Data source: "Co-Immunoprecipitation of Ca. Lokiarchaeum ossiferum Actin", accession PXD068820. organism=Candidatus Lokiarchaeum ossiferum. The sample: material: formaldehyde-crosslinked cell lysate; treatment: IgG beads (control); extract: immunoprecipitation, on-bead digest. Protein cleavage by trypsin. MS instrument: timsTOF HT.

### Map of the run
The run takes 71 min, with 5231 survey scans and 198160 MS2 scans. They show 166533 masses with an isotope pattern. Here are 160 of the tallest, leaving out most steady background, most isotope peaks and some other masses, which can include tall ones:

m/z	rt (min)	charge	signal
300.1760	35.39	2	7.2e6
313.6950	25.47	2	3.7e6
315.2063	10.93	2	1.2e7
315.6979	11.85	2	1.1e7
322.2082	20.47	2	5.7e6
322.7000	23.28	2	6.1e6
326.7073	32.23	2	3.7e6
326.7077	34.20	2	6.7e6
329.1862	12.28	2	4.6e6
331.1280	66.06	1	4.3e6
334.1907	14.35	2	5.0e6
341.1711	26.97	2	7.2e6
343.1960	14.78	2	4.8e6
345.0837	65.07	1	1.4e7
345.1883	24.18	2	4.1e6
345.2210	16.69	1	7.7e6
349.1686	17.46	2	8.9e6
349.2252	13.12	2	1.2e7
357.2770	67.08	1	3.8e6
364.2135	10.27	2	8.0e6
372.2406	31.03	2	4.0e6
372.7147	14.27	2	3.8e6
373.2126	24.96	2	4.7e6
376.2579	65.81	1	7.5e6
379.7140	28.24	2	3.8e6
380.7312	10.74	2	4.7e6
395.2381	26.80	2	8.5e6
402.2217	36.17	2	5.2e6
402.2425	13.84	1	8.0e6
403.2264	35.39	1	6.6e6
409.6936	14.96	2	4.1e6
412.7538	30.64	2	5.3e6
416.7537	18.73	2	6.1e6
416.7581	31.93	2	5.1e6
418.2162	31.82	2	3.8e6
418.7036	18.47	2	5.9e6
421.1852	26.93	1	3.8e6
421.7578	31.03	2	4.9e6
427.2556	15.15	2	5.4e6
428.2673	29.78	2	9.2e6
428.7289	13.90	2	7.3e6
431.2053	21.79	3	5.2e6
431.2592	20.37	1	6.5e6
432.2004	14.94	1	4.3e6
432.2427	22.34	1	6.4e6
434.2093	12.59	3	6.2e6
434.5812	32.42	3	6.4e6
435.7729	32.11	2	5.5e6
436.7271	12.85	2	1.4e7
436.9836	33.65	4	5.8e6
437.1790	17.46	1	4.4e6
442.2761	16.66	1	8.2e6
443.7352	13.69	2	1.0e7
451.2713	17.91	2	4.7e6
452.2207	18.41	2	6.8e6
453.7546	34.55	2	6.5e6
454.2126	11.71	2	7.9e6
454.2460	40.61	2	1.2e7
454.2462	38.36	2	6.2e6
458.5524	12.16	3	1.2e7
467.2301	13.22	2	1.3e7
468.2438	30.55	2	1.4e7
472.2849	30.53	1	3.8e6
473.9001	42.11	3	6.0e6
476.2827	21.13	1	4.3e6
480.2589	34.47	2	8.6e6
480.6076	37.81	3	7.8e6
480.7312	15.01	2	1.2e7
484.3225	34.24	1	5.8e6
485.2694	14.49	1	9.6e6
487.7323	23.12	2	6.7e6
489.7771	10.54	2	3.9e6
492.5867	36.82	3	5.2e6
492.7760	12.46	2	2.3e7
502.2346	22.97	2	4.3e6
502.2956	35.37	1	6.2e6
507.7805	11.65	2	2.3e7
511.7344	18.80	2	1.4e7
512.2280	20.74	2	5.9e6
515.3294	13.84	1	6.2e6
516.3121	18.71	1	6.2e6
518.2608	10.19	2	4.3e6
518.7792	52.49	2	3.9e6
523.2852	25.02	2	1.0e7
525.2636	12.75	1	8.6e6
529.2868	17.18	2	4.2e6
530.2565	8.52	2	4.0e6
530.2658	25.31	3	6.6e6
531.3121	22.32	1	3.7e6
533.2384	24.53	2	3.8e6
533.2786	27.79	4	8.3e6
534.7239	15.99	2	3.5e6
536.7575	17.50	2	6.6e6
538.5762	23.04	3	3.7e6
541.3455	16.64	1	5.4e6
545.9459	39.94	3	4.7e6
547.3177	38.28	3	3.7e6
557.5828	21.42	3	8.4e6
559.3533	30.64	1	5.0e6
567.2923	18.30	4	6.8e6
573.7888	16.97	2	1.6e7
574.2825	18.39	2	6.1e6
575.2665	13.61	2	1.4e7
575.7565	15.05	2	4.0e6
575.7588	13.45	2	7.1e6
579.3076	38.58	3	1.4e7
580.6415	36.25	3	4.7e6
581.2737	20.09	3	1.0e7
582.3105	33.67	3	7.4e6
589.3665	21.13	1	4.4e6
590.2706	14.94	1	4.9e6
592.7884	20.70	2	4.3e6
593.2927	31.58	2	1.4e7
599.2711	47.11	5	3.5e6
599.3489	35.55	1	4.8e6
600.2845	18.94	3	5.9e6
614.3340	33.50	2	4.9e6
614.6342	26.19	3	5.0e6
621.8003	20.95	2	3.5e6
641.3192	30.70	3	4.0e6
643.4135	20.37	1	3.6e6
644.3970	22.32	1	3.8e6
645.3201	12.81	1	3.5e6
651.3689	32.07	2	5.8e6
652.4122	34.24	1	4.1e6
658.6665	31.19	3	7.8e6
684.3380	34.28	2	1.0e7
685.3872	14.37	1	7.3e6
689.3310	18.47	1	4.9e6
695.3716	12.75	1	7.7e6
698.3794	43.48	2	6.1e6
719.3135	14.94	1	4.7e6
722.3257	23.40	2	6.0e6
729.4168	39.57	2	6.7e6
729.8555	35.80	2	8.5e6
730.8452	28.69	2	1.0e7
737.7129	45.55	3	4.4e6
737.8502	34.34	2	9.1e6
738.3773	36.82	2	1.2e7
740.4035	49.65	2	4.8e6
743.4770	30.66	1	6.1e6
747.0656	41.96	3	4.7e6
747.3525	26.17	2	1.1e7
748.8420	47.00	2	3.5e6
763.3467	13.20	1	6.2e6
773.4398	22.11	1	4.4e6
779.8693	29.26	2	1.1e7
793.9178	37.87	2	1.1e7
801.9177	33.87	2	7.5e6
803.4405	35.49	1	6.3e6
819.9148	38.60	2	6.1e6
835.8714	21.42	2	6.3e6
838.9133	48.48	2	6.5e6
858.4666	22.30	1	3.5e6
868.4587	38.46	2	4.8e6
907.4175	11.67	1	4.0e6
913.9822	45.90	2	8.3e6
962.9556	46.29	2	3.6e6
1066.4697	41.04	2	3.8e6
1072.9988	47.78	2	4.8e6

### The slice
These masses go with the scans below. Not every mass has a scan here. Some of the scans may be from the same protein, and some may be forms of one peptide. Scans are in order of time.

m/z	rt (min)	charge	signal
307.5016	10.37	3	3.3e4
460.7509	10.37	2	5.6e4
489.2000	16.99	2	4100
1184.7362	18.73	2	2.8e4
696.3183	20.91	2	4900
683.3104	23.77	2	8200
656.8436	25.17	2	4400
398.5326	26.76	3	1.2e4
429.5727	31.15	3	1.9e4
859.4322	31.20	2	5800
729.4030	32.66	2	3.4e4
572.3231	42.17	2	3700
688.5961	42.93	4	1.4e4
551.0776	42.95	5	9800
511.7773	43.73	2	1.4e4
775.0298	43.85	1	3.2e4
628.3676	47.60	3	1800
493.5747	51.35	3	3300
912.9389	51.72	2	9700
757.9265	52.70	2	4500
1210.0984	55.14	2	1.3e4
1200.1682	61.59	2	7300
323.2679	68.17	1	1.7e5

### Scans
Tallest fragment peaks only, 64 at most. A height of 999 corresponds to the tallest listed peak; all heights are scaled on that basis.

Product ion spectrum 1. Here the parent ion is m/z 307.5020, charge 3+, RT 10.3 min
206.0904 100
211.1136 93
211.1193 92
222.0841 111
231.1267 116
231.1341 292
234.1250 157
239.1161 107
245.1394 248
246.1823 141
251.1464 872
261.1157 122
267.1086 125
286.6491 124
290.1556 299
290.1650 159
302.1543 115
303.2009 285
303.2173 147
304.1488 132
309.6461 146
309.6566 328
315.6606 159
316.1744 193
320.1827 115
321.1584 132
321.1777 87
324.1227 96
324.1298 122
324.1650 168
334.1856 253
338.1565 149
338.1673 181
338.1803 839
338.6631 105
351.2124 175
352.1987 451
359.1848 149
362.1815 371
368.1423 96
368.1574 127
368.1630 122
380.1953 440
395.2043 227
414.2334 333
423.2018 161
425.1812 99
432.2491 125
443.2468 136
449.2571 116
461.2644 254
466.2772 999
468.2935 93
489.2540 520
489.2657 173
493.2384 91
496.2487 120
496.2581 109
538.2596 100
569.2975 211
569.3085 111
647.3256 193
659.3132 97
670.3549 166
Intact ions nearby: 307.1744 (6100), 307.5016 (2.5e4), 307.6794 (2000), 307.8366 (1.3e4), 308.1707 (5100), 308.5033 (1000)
Matches: {"HLTHEGVK": "98%"}
Ions assigned:
| m/z | ion |
|---|---|
| 251.1464 | b2 |
| 489.2540 | b4 |
| 352.1987 | b3 |
| 414.2334 | y4-H2O |
| 309.6566 | b5++ |
| 303.2009 | y3 |
| 461.2644 | a4 |
| 334.1856 | b3-H2O |
| 338.1673 | b6++ |
| 670.3549 | y6 |
| 423.2018 | internal HEGV |
| 246.1823 | y2 |
| 368.1574 | internal THE |
| 432.2491 | y4 |
| 324.1298 | internal HEG |
| 569.3085 | y5 |
| 425.1812 | internal THEG |

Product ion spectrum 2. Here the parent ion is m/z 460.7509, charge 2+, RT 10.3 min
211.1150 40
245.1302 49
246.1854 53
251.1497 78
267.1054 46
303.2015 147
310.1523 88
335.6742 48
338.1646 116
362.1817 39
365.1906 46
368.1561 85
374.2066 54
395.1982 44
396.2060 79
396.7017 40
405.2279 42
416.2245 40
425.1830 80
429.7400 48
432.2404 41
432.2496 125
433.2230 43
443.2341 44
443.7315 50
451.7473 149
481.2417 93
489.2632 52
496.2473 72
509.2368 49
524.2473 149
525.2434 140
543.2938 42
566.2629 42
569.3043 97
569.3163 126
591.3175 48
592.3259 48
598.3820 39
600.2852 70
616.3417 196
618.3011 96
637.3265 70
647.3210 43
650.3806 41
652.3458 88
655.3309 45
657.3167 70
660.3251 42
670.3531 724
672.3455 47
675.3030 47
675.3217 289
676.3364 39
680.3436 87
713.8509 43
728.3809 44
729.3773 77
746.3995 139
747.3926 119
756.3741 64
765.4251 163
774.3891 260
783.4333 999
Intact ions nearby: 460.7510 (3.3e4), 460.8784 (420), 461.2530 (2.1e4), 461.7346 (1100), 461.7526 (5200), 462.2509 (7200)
The same neutral mass as scan 1, in a different charge state and at about the same time. Recurring here: that scan's b2, b4, b6++, y2, y3, y4, y5 and y6.
Matches: {"HLTHEGVK": "99%"}
Ions assigned:
| m/z | ion |
|---|---|
| 783.4333 | y7 |
| 670.3531 | y6 |
| 675.3217 | b6 |
| 774.3891 | b7 |
| 765.4251 | y7-H2O |
| 451.7473 | p-H2O++ |
| 303.2015 | y3 |
| 746.3995 | a7 |
| 432.2496 | y4 |
| 338.1646 | b6++ |
| 569.3043 | y5 |
| 618.3011 | b5 |
| 481.2417 | internal LTHE |
| 652.3458 | y6-H2O |
| 368.1561 | internal THE |
| 251.1497 | b2 |
| 600.2852 | b5-H2O |
| 657.3167 | b6-H2O |
| 756.3741 | b7-H2O |
| 246.1854 | y2 |
| 489.2632 | b4 |
| 245.1302 | b4++ |
| 335.6742 | y6++ |

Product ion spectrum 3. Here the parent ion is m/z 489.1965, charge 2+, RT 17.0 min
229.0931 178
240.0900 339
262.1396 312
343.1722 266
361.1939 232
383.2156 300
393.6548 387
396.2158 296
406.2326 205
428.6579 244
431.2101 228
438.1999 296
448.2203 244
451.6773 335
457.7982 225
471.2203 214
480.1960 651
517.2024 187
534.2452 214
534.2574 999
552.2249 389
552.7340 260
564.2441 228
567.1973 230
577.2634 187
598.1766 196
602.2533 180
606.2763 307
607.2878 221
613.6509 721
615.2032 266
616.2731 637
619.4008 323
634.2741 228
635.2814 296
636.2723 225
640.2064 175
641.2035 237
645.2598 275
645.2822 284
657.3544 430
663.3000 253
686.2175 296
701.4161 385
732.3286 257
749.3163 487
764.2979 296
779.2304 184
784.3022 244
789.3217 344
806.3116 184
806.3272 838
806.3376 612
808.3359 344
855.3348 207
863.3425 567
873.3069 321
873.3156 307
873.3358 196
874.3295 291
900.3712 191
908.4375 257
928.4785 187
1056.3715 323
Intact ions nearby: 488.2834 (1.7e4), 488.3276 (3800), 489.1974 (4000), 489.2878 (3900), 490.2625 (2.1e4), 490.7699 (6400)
Matches: {"NGGDGEWDK": "99%"}
Ions assigned:
| m/z | ion |
|---|---|
| 806.3272 | y7 |
| 480.1960 | p-H2O++ |
| 616.2731 | y5-H2O |
| 863.3425 | y8 |
| 749.3163 | y6 |
| 262.1396 | y2 |
| 448.2203 | y3 |
| 634.2741 | y5 |
| 577.2634 | y4 |
| 229.0931 | b3 |

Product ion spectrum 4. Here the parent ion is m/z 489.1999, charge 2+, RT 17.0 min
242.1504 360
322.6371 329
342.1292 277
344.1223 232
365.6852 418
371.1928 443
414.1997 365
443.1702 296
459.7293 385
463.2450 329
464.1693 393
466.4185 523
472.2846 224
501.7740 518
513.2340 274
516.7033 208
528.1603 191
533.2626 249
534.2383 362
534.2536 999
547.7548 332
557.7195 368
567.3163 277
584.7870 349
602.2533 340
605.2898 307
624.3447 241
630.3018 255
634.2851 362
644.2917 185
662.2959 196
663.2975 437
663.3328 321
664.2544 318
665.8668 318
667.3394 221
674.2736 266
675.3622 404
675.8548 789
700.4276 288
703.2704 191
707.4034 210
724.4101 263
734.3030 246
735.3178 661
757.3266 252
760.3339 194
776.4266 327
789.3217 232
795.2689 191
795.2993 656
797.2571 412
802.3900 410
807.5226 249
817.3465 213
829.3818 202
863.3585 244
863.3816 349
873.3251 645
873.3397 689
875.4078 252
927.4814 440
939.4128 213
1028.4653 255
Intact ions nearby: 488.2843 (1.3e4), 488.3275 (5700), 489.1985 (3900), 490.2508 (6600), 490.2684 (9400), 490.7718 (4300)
Matches: {"NGGDGEWDK": "90%"}
Ions assigned:
| m/z | ion |
|---|---|
| 634.2851 | y5 |
| 863.3585 | y8 |
| 344.1223 | b4 |

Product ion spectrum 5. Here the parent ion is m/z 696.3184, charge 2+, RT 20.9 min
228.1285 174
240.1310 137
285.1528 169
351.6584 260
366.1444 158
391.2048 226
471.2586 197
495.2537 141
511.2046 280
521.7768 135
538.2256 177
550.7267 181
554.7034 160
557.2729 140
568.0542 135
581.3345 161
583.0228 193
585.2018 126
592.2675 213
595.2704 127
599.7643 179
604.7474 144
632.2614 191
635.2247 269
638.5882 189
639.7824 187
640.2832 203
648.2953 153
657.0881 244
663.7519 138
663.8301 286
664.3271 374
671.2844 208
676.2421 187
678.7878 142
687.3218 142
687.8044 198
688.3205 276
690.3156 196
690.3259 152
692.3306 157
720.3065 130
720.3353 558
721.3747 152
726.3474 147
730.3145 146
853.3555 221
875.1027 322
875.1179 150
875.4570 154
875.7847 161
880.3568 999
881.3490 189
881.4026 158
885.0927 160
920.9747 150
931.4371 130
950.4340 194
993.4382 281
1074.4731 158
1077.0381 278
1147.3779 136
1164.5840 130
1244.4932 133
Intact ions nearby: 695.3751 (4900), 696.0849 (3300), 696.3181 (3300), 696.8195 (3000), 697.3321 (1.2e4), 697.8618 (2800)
Matches: {"LNGNLC(cam)QDSNTR": "99%"}
Ions assigned:
| m/z | ion |
|---|---|
| 880.3568 | y7 |
| 720.3353 | y6 |
| 993.4382 | y8 |
| 351.6584 | y6-H2O++ |
| 592.2675 | y5 |
| 640.2832 | y11++ M+1 |
| 687.8044 | p-NH3++ |
| 639.7824 | y11++ |
| 285.1528 | b3 |
| 687.3218 | p-H2O++ |
| 495.2537 | b5-NH3 |

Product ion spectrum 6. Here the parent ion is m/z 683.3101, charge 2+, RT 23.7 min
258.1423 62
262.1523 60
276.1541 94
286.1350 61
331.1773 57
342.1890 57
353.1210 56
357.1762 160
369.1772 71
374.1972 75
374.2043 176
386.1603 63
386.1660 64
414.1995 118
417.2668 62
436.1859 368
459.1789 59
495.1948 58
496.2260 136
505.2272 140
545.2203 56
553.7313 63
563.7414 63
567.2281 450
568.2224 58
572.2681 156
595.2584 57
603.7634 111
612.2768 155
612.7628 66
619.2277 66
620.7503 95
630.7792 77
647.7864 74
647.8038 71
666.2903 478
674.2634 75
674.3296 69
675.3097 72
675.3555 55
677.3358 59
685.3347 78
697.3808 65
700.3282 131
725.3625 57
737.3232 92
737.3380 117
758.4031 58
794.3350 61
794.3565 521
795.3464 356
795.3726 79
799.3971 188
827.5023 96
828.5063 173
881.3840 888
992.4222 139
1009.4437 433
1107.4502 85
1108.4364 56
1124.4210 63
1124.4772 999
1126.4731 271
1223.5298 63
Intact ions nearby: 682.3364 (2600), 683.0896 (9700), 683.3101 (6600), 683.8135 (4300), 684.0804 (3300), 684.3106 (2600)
Matches: {"AAVDQSGAVMC(cam)EK": "99%"}
Ions assigned:
| m/z | ion |
|---|---|
| 1124.4772 | y10 |
| 881.3840 | y8 |
| 794.3565 | y7 |
| 666.2903 | y5 |
| 567.2281 | y4 |
| 1009.4437 | y9 |
| 436.1859 | y3 |
| 799.3971 | b9 |
| 357.1762 | b4 |
| 572.2681 | b6 |
| 612.2768 | y11++ |
| 505.2272 | y9++ |
| 992.4222 | y9-NH3 |
| 496.2260 | y9-H2O++ |
| 700.3282 | b8 |
| 414.1995 | internal AVDQ |
| 737.3380 | y6 |
| 603.7634 | y11-NH3++ |
| 276.1541 | y2 |
| 1107.4502 | y10-NH3 |
| 647.7864 | y12++ |
| 553.7313 | y10-H2O++ |
| 1223.5298 | y11 |
| 258.1423 | y2-H2O |

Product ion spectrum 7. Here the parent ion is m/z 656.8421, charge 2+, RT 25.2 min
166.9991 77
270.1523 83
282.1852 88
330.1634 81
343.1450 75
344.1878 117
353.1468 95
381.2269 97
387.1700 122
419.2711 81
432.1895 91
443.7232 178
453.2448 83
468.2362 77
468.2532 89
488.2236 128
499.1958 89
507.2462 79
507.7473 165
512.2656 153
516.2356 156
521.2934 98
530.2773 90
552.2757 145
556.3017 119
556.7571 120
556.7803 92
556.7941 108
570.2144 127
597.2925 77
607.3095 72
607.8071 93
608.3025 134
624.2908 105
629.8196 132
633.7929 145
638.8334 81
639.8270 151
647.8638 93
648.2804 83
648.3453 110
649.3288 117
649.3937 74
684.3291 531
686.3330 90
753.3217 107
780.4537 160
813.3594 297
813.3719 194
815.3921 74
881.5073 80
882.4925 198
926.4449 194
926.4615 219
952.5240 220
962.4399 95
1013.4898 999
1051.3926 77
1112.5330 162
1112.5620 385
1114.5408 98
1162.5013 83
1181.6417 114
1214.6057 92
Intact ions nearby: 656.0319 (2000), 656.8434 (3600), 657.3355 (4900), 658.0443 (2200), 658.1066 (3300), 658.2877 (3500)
Matches: {"MASAATQLQVHR": "65%", "something else": "35%"}
Ions assigned:
| m/z | ion |
|---|---|
| 952.5240 | y8 |
| 780.4537 | y6 |
| 1181.6417 | y11 |
| 521.2934 | y4-H2O |
| 432.1895 | b5 |
| 468.2532 | y8-NH3++ |
| 881.5073 | y7 |
| 343.1450 | b4-H2O |

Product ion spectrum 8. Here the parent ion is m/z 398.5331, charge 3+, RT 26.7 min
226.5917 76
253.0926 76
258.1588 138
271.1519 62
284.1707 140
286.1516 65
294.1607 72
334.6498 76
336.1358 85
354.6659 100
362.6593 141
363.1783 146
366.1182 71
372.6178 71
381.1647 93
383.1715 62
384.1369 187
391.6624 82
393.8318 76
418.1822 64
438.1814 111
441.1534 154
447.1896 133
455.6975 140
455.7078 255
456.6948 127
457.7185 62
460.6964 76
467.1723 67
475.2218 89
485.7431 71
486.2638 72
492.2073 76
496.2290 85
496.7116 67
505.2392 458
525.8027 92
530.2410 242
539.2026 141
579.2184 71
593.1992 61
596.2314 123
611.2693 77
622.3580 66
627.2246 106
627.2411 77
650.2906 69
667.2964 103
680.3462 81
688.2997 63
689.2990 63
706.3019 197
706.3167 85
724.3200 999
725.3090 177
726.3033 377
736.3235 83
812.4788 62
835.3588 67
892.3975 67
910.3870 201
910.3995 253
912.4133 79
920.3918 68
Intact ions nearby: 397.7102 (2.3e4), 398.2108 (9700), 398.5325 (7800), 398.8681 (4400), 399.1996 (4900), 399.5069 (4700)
Matches: {"AIVWGHMDHK": "99%"}
Ions assigned:
| m/z | ion |
|---|---|
| 724.3200 | y6 |
| 505.2392 | y8++ |
| 455.7078 | b8++ |
| 910.3995 | y7 |
| 530.2410 | y4 |
| 706.3019 | y6-H2O |
| 441.1534 | internal GHMD |
| 362.6593 | y6++ |
| 284.1707 | y2 |
| 447.1896 | y7-NH3++ |
| 667.2964 | y5 |
| 381.1647 | internal WGH |
| 496.2290 | y8-H2O++ |
| 892.3975 | b8-H2O |

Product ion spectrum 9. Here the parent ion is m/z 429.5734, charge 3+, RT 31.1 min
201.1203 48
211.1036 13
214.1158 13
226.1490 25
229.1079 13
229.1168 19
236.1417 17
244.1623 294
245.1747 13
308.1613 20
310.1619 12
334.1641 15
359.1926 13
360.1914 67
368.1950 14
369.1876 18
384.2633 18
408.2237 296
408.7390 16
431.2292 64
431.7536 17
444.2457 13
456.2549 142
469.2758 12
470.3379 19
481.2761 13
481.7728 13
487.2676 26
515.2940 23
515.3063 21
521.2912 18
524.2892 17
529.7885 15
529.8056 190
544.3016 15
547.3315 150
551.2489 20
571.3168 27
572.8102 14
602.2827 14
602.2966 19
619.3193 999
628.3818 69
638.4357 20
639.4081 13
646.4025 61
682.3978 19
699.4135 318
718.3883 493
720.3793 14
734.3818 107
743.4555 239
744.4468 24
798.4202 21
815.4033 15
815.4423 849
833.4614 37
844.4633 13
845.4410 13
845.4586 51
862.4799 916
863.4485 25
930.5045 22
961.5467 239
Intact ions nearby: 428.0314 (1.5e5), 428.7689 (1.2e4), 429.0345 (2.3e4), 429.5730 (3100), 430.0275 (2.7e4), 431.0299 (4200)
Matches: {"EVPVYAIRDPK": "99%"}
Ions assigned:
| m/z | ion |
|---|---|
| 862.4799 | y7 |
| 699.4135 | y6 |
| 244.1623 | y2 |
| 961.5467 | y8 |
| 529.8056 | y9++ |
| 456.2549 | b8-NH3++ |
| 628.3818 | y5 |
| 360.1914 | internal PVY |
| 431.2292 | internal PVYA |
| 845.4586 | y7-NH3 |
| 201.1203 | a2 |
| 515.2940 | y4 |
| 308.1613 | b3-H2O |
| 682.3978 | y6-NH3 |
| 229.1168 | b2 |
| 521.2912 | y9-NH3++ |
| 369.1876 | internal RDP |
| 359.1926 | y3 |
| 844.4633 | y7-H2O |
| 481.2761 | y8++ |

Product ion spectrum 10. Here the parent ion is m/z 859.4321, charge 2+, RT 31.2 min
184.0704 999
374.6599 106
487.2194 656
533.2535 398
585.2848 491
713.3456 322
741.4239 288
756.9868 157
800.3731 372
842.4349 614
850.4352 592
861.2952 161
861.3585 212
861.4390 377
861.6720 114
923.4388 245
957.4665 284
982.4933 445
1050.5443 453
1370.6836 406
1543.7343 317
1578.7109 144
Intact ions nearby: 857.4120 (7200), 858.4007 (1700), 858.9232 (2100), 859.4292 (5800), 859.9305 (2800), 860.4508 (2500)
Matches: no peptide assigned

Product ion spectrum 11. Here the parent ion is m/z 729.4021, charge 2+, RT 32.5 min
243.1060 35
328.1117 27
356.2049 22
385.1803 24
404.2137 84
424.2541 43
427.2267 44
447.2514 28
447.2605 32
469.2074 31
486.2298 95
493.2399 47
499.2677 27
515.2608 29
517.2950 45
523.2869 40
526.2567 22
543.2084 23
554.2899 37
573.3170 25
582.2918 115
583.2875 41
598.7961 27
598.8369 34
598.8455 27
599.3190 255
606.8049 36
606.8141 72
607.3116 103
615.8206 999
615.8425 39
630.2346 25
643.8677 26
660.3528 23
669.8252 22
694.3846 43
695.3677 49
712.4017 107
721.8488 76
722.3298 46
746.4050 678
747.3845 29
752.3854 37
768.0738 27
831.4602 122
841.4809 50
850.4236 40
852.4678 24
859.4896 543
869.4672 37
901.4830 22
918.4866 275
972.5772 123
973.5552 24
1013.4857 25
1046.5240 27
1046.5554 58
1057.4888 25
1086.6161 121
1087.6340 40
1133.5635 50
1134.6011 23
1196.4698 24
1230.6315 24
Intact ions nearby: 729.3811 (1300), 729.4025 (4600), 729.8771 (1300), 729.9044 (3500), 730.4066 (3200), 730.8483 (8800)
Matches: {"TAAQNIIPTTTGAAK": "90%"}
Ions assigned:
| m/z | ion |
|---|---|
| 746.4050 | y8 |
| 859.4896 | y9 |
| 599.3190 | b6 |
| 972.5772 | y10 |
| 1086.6161 | y11 |
| 582.2918 | b6-NH3 |
| 712.4017 | b7 |
| 486.2298 | b5 |
| 841.4809 | y9-H2O |
| 695.3677 | b7-NH3 |
| 694.3846 | b7-H2O |
| 598.8369 | y12-H2O++ |
| 447.2605 | y5 |
| 469.2074 | b5-NH3 |

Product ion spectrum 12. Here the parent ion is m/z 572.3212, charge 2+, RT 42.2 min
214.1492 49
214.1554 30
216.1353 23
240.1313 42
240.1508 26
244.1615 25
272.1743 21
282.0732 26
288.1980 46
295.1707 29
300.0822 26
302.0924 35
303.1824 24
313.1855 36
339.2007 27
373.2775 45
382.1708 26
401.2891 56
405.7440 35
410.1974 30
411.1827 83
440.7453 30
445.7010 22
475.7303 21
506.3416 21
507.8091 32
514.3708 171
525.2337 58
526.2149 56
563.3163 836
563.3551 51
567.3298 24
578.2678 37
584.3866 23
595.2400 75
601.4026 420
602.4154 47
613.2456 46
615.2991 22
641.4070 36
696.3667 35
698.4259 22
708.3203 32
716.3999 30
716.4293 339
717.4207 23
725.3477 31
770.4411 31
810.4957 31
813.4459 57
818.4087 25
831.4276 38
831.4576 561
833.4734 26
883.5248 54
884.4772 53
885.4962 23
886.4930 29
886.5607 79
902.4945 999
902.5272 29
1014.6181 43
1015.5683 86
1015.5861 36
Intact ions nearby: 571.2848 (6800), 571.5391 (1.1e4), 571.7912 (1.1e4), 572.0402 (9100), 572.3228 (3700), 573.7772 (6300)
Matches: {"QLADDSLLIR": "99%"}
Ions assigned:
| m/z | ion |
|---|---|
| 902.4945 | y8 |
| 563.3163 | p-H2O++ |
| 831.4576 | y7 |
| 601.4026 | y5 |
| 716.4293 | y6 |
| 514.3708 | y4 |
| 411.1827 | b4-NH3 |
| 525.2337 | b5-H2O |
| 813.4459 | y7-H2O |
| 526.2149 | b5-NH3 |
| 401.2891 | y3 |
| 884.4772 | y8-H2O |
| 613.2456 | b6-NH3 |
| 313.1855 | b3 |
| 1015.5861 | y9 |
| 725.3477 | b7-H2O |
| 214.1554 | a2 |
| 698.4259 | y6-H2O |

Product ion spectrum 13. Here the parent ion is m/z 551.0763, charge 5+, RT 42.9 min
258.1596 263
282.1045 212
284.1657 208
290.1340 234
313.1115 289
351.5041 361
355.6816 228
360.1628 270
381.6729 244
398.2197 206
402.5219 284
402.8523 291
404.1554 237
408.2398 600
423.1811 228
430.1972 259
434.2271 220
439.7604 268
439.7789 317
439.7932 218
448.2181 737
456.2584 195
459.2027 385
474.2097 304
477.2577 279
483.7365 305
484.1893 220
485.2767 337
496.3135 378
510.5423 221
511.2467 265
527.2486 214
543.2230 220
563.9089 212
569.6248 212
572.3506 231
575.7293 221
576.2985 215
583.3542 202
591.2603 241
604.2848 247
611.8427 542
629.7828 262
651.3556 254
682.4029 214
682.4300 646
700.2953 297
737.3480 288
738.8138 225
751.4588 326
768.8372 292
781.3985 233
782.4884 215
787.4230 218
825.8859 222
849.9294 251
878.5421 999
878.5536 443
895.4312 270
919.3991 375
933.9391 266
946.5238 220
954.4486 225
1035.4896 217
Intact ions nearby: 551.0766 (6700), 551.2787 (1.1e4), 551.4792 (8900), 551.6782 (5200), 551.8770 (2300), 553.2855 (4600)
Matches: {"KGEHDAVSAASC(cam)TTNC(cam)LAPVVSVLHK": "90%"}
Ions assigned:
| m/z | ion |
|---|---|
| 878.5421 | y8 |
| 448.2181 | b9++ |
| 682.4300 | y6 |
| 408.2398 | y11+++ |
| 611.8427 | y11++ |
| 459.2027 | internal NC(cam)LA |
| 439.7789 | y8++ |
| 483.7365 | b10++ |
| 737.3480 | b7 |
| 895.4312 | b9 |
| 849.9294 | y15++ |
| 1035.4896 | b20++ |
| 527.2486 | b11++ |
| 563.9089 | b16+++ |
| 583.3542 | y5 |

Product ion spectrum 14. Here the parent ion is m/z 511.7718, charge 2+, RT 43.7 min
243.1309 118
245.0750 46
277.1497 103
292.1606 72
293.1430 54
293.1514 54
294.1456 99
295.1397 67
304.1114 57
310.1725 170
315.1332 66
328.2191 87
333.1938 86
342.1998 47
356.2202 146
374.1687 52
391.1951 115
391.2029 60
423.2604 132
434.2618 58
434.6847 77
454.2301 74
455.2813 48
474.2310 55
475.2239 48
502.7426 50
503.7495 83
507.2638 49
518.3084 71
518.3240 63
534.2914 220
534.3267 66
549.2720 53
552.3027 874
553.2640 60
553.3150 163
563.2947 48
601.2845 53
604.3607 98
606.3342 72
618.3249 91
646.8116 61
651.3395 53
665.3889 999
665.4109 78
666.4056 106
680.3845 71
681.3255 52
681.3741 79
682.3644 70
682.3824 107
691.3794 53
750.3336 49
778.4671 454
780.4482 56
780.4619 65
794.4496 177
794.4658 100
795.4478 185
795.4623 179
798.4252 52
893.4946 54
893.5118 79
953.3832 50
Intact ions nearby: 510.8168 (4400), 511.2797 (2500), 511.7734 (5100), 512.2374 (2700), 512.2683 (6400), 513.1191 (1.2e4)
Matches: {"EDILEIYK": "99%"}
Ions assigned:
| m/z | ion |
|---|---|
| 665.3889 | y5 |
| 552.3027 | y4 |
| 778.4671 | y6 |
| 534.2914 | y4-H2O |
| 310.1725 | y2 |
| 423.2604 | y3 |
| 243.1309 | internal LE |
| 333.1938 | y5++ |
| 293.1514 | y2-NH3 |
| 893.4946 | y7 |
| 342.1998 | internal DIL |
| 245.0750 | b2 |

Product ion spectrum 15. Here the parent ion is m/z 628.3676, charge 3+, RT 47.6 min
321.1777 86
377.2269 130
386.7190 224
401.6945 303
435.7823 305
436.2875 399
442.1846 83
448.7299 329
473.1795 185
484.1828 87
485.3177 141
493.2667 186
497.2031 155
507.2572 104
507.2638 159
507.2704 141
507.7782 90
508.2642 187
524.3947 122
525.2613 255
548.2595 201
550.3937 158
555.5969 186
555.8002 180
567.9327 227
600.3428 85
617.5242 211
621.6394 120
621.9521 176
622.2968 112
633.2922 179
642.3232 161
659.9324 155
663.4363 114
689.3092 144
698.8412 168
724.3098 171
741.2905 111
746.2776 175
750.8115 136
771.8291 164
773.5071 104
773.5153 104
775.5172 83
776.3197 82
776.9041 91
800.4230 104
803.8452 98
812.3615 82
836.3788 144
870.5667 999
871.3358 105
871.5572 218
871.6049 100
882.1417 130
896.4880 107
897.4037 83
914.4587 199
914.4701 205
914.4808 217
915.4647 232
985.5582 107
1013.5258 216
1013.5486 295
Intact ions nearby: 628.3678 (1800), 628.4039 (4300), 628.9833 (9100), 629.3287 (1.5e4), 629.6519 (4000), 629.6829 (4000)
Matches: {"IVRDNTTNVPIILLSSK": "90%"}
Ions assigned:
| m/z | ion |
|---|---|
| 870.5667 | y8 |
| 448.7299 | b8-H2O++ |
| 435.7823 | y8++ |
| 1013.5486 | b9 |
| 914.4701 | b8 |
| 555.8002 | b10++ |
| 550.3937 | internal PIILL |
| 485.3177 | y9++ |
| 507.2704 | b9++ |
| 773.5153 | y7 |
| 800.4230 | b7 |
| 321.1777 | y3 |

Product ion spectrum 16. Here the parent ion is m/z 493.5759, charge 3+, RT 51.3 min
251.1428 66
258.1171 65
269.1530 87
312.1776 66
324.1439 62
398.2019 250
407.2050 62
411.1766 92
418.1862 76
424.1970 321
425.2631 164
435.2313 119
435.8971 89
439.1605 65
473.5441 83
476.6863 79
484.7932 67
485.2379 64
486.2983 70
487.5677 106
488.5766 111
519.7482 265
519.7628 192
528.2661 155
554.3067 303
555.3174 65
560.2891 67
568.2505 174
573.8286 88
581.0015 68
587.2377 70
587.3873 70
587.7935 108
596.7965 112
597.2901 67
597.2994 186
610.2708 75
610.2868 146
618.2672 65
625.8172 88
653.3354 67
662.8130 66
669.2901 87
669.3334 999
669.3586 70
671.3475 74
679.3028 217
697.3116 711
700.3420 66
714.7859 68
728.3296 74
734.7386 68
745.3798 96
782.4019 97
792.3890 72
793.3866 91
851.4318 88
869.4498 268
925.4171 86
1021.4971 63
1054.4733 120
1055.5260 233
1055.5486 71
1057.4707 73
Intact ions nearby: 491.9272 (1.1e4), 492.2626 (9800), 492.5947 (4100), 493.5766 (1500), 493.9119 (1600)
Matches: {"(ac)-MIHWSIDELHR": "99%"}
Ions assigned:
| m/z | ion |
|---|---|
| 669.3334 | y5 |
| 697.3116 | b5 |
| 424.1970 | b3 |
| 554.3067 | y4 |
| 869.4498 | y7 |
| 519.7482 | y8-NH3++ |
| 398.2019 | y9+++ |
| 1055.5260 | y8 |
| 679.3028 | b5-H2O |
| 425.2631 | y3 |
| 528.2661 | y8++ |
| 610.2868 | b4 |
| 1054.4733 | b8 |
| 435.2313 | y7++ |
| 596.7965 | y9++ |
| 587.7935 | y9-H2O++ |
| 487.5677 | p-H2O+++ |
| 782.4019 | y6 |
| 411.1766 | internal HWS |
| 435.8971 | y10+++ |
| 851.4318 | y7-H2O |
| 925.4171 | b7 |
| 792.3890 | b6-H2O |
| 653.3354 | y10++ |
| 312.1776 | y2 |
| 324.1439 | internal HW |

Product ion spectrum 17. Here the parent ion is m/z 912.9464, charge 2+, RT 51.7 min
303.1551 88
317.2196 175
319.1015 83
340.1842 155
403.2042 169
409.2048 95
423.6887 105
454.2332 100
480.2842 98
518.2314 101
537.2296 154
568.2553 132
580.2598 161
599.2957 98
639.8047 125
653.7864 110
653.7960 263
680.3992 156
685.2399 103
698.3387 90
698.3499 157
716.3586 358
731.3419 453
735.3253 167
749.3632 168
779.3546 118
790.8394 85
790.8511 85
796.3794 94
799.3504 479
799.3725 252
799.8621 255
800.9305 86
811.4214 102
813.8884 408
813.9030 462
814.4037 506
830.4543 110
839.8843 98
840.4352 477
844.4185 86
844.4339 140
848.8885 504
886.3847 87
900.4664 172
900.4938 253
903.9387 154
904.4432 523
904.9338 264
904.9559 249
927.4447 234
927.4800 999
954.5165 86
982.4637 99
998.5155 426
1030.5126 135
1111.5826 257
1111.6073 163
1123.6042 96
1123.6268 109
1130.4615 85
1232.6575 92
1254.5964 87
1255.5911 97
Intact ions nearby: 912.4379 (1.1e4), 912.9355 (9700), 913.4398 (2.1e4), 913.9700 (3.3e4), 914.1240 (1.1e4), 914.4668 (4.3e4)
Matches: {"GTEDNGQGLIC(cam)SLYGLK": "90%"}
Ions assigned:
| m/z | ion |
|---|---|
| 904.4432 | p-NH3++ |
| 840.4352 | y7 |
| 317.2196 | y3 |
| 680.3992 | y6 |
| 903.9387 | p-H2O++ |
| 1123.6268 | y10 |
| 685.2399 | b7-NH3 |
| 480.2842 | y4 |

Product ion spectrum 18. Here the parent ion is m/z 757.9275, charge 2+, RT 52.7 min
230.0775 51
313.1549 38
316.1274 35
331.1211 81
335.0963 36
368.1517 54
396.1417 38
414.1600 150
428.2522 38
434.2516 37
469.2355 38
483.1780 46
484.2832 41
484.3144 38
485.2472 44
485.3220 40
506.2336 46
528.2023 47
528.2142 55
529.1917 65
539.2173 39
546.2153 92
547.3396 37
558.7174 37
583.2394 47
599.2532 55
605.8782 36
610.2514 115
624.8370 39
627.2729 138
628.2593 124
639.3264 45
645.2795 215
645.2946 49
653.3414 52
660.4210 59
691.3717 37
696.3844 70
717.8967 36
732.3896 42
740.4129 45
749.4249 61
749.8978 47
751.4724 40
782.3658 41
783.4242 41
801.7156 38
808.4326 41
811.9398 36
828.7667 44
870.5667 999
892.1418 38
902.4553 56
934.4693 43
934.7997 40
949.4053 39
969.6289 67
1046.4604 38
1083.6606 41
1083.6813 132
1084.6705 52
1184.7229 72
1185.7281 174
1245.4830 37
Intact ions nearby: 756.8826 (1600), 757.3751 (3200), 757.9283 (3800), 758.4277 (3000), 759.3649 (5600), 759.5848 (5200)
Matches: {"DNTTNVPIILLSSK": "99%"}
Ions assigned:
| m/z | ion |
|---|---|
| 870.5667 | y8 |
| 645.2795 | b6 |
| 414.1600 | b4-H2O |
| 627.2729 | b6-H2O |
| 1083.6813 | y10 |
| 628.2593 | b6-NH3 |
| 546.2153 | b5 |
| 331.1211 | b3 |
| 1184.7229 | y11 |
| 969.6289 | y9 |
| 529.1917 | b5-NH3 |
| 749.4249 | p-NH3++ |
| 660.4210 | y6 |
| 230.0775 | b2 |
| 528.2023 | b5-H2O |
| 485.3220 | y9++ |
| 547.3396 | y5 |

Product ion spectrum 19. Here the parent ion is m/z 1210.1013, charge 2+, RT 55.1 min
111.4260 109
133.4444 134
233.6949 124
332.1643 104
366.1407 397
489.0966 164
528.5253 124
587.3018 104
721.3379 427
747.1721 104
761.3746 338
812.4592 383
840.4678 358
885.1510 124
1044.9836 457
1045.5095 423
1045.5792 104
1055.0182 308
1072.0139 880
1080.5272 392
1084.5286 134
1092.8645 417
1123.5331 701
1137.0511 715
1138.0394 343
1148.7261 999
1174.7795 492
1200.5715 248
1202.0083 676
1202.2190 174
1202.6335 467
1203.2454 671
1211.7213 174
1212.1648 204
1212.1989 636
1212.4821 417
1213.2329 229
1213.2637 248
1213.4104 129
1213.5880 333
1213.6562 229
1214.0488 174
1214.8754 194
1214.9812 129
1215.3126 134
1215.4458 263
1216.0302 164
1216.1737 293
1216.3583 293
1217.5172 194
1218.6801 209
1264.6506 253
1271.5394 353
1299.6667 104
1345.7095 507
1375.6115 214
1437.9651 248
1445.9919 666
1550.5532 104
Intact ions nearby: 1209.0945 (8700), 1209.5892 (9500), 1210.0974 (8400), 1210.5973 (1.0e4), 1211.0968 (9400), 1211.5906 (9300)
Matches: no reliable match

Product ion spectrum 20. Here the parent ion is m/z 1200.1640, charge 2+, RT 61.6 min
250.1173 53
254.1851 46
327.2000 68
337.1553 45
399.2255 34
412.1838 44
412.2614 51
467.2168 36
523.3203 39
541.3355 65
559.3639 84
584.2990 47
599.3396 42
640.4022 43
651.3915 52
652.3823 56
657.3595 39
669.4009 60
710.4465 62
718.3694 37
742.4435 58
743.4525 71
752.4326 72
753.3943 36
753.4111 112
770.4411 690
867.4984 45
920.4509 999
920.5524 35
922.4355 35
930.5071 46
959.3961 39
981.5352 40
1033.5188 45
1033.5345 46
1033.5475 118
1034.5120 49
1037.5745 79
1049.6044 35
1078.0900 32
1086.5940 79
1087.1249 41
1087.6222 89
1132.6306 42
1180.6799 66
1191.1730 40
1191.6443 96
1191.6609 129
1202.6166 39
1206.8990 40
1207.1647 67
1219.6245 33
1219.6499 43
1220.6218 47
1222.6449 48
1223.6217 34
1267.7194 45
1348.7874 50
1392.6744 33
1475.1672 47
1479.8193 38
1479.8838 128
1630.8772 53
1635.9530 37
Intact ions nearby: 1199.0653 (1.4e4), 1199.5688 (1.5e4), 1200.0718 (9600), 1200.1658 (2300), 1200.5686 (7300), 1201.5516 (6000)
Matches: no reliable match

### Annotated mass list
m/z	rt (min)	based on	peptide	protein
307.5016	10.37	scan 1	HLTHEGVK	glyceraldehyde-3-phosphate dehydrogenase (NAD(P)(+)) (phosphorylating) (A0ABY6HZS9)
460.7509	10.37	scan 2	HLTHEGVK	glyceraldehyde-3-phosphate dehydrogenase (NAD(P)(+)) (phosphorylating) (A0ABY6HZS9)
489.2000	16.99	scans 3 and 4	NGGDGEWDK	Metallohydrolase (A0ABY6HR24)
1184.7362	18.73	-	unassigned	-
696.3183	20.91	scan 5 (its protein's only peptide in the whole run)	LNGNLC(cam)QDSNTR	Fumarylacetoacetase-like C-terminal domain-containing protein (A0ABY6HUY9) (rests on one peptide)
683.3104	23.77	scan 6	AAVDQSGAVMC(cam)EK	Acetate--CoA ligase [ADP-forming] II subunit alpha (A0ABY6HYW5)
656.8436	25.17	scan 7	MASAATQLQVHR (uncertain)	N-acetyltransferase domain-containing protein (A0ABY6HS01), if the peptide is right
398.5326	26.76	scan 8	AIVWGHMDHK	Metallohydrolase (A0ABY6HR24)
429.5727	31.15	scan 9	EVPVYAIRDPK	glyceraldehyde-3-phosphate dehydrogenase (NAD(P)(+)) (phosphorylating) (A0ABY6HZS9)
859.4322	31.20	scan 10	unassigned	-
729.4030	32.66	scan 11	TAAQNIIPTTTGAAK	glyceraldehyde-3-phosphate dehydrogenase (NAD(P)(+)) (phosphorylating) (A0ABY6HZS9)
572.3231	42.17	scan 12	QLADDSLLIR	PhoU domain-containing protein (A0ABY6HU34)
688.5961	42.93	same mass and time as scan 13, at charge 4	KGEHDAVSAASC(cam)TTNC(cam)LAPVVSVLHK	glyceraldehyde-3-phosphate dehydrogenase (NAD(P)(+)) (phosphorylating) (A0ABY6HZS9)
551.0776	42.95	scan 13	KGEHDAVSAASC(cam)TTNC(cam)LAPVVSVLHK	glyceraldehyde-3-phosphate dehydrogenase (NAD(P)(+)) (phosphorylating) (A0ABY6HZS9)
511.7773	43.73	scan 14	EDILEIYK	Metallohydrolase (A0ABY6HR24)
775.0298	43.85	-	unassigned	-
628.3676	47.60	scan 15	IVRDNTTNVPIILLSSK	GTP-binding protein (A0ABY6HRF0)
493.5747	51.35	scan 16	(ac)-MIHWSIDELHR	N-acetyltransferase domain-containing protein (A0ABY6HS01)
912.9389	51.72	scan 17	GTEDNGQGLIC(cam)SLYGLK	Metallohydrolase (A0ABY6HR24)
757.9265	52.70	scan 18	DNTTNVPIILLSSK	GTP-binding protein (A0ABY6HRF0)
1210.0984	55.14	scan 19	unassigned	-
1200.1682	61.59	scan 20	unassigned	-
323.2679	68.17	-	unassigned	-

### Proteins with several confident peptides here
- Scans 1, 2, 9, 11 and 13: 4 peptides of glyceraldehyde-3-phosphate dehydrogenase (NAD(P)(+)) (phosphorylating) (NEF87_004364, A0ABY6HZS9). These scans cover residues 71-81, 109-116, 143-168 and 202-216 of its 332 residues.
- Scans 3, 4, 8, 14 and 17: 4 peptides of Metallohydrolase (NEF87_002243, A0ABY6HR24). These scans cover residues 17-24, 36-44, 128-144 and 376-385 of its 411 residues.
- Scans 15 and 18: 2 peptides of GTP-binding protein (NEF87_001439, A0ABY6HRF0). These scans cover residues 103-119 of its 176 residues.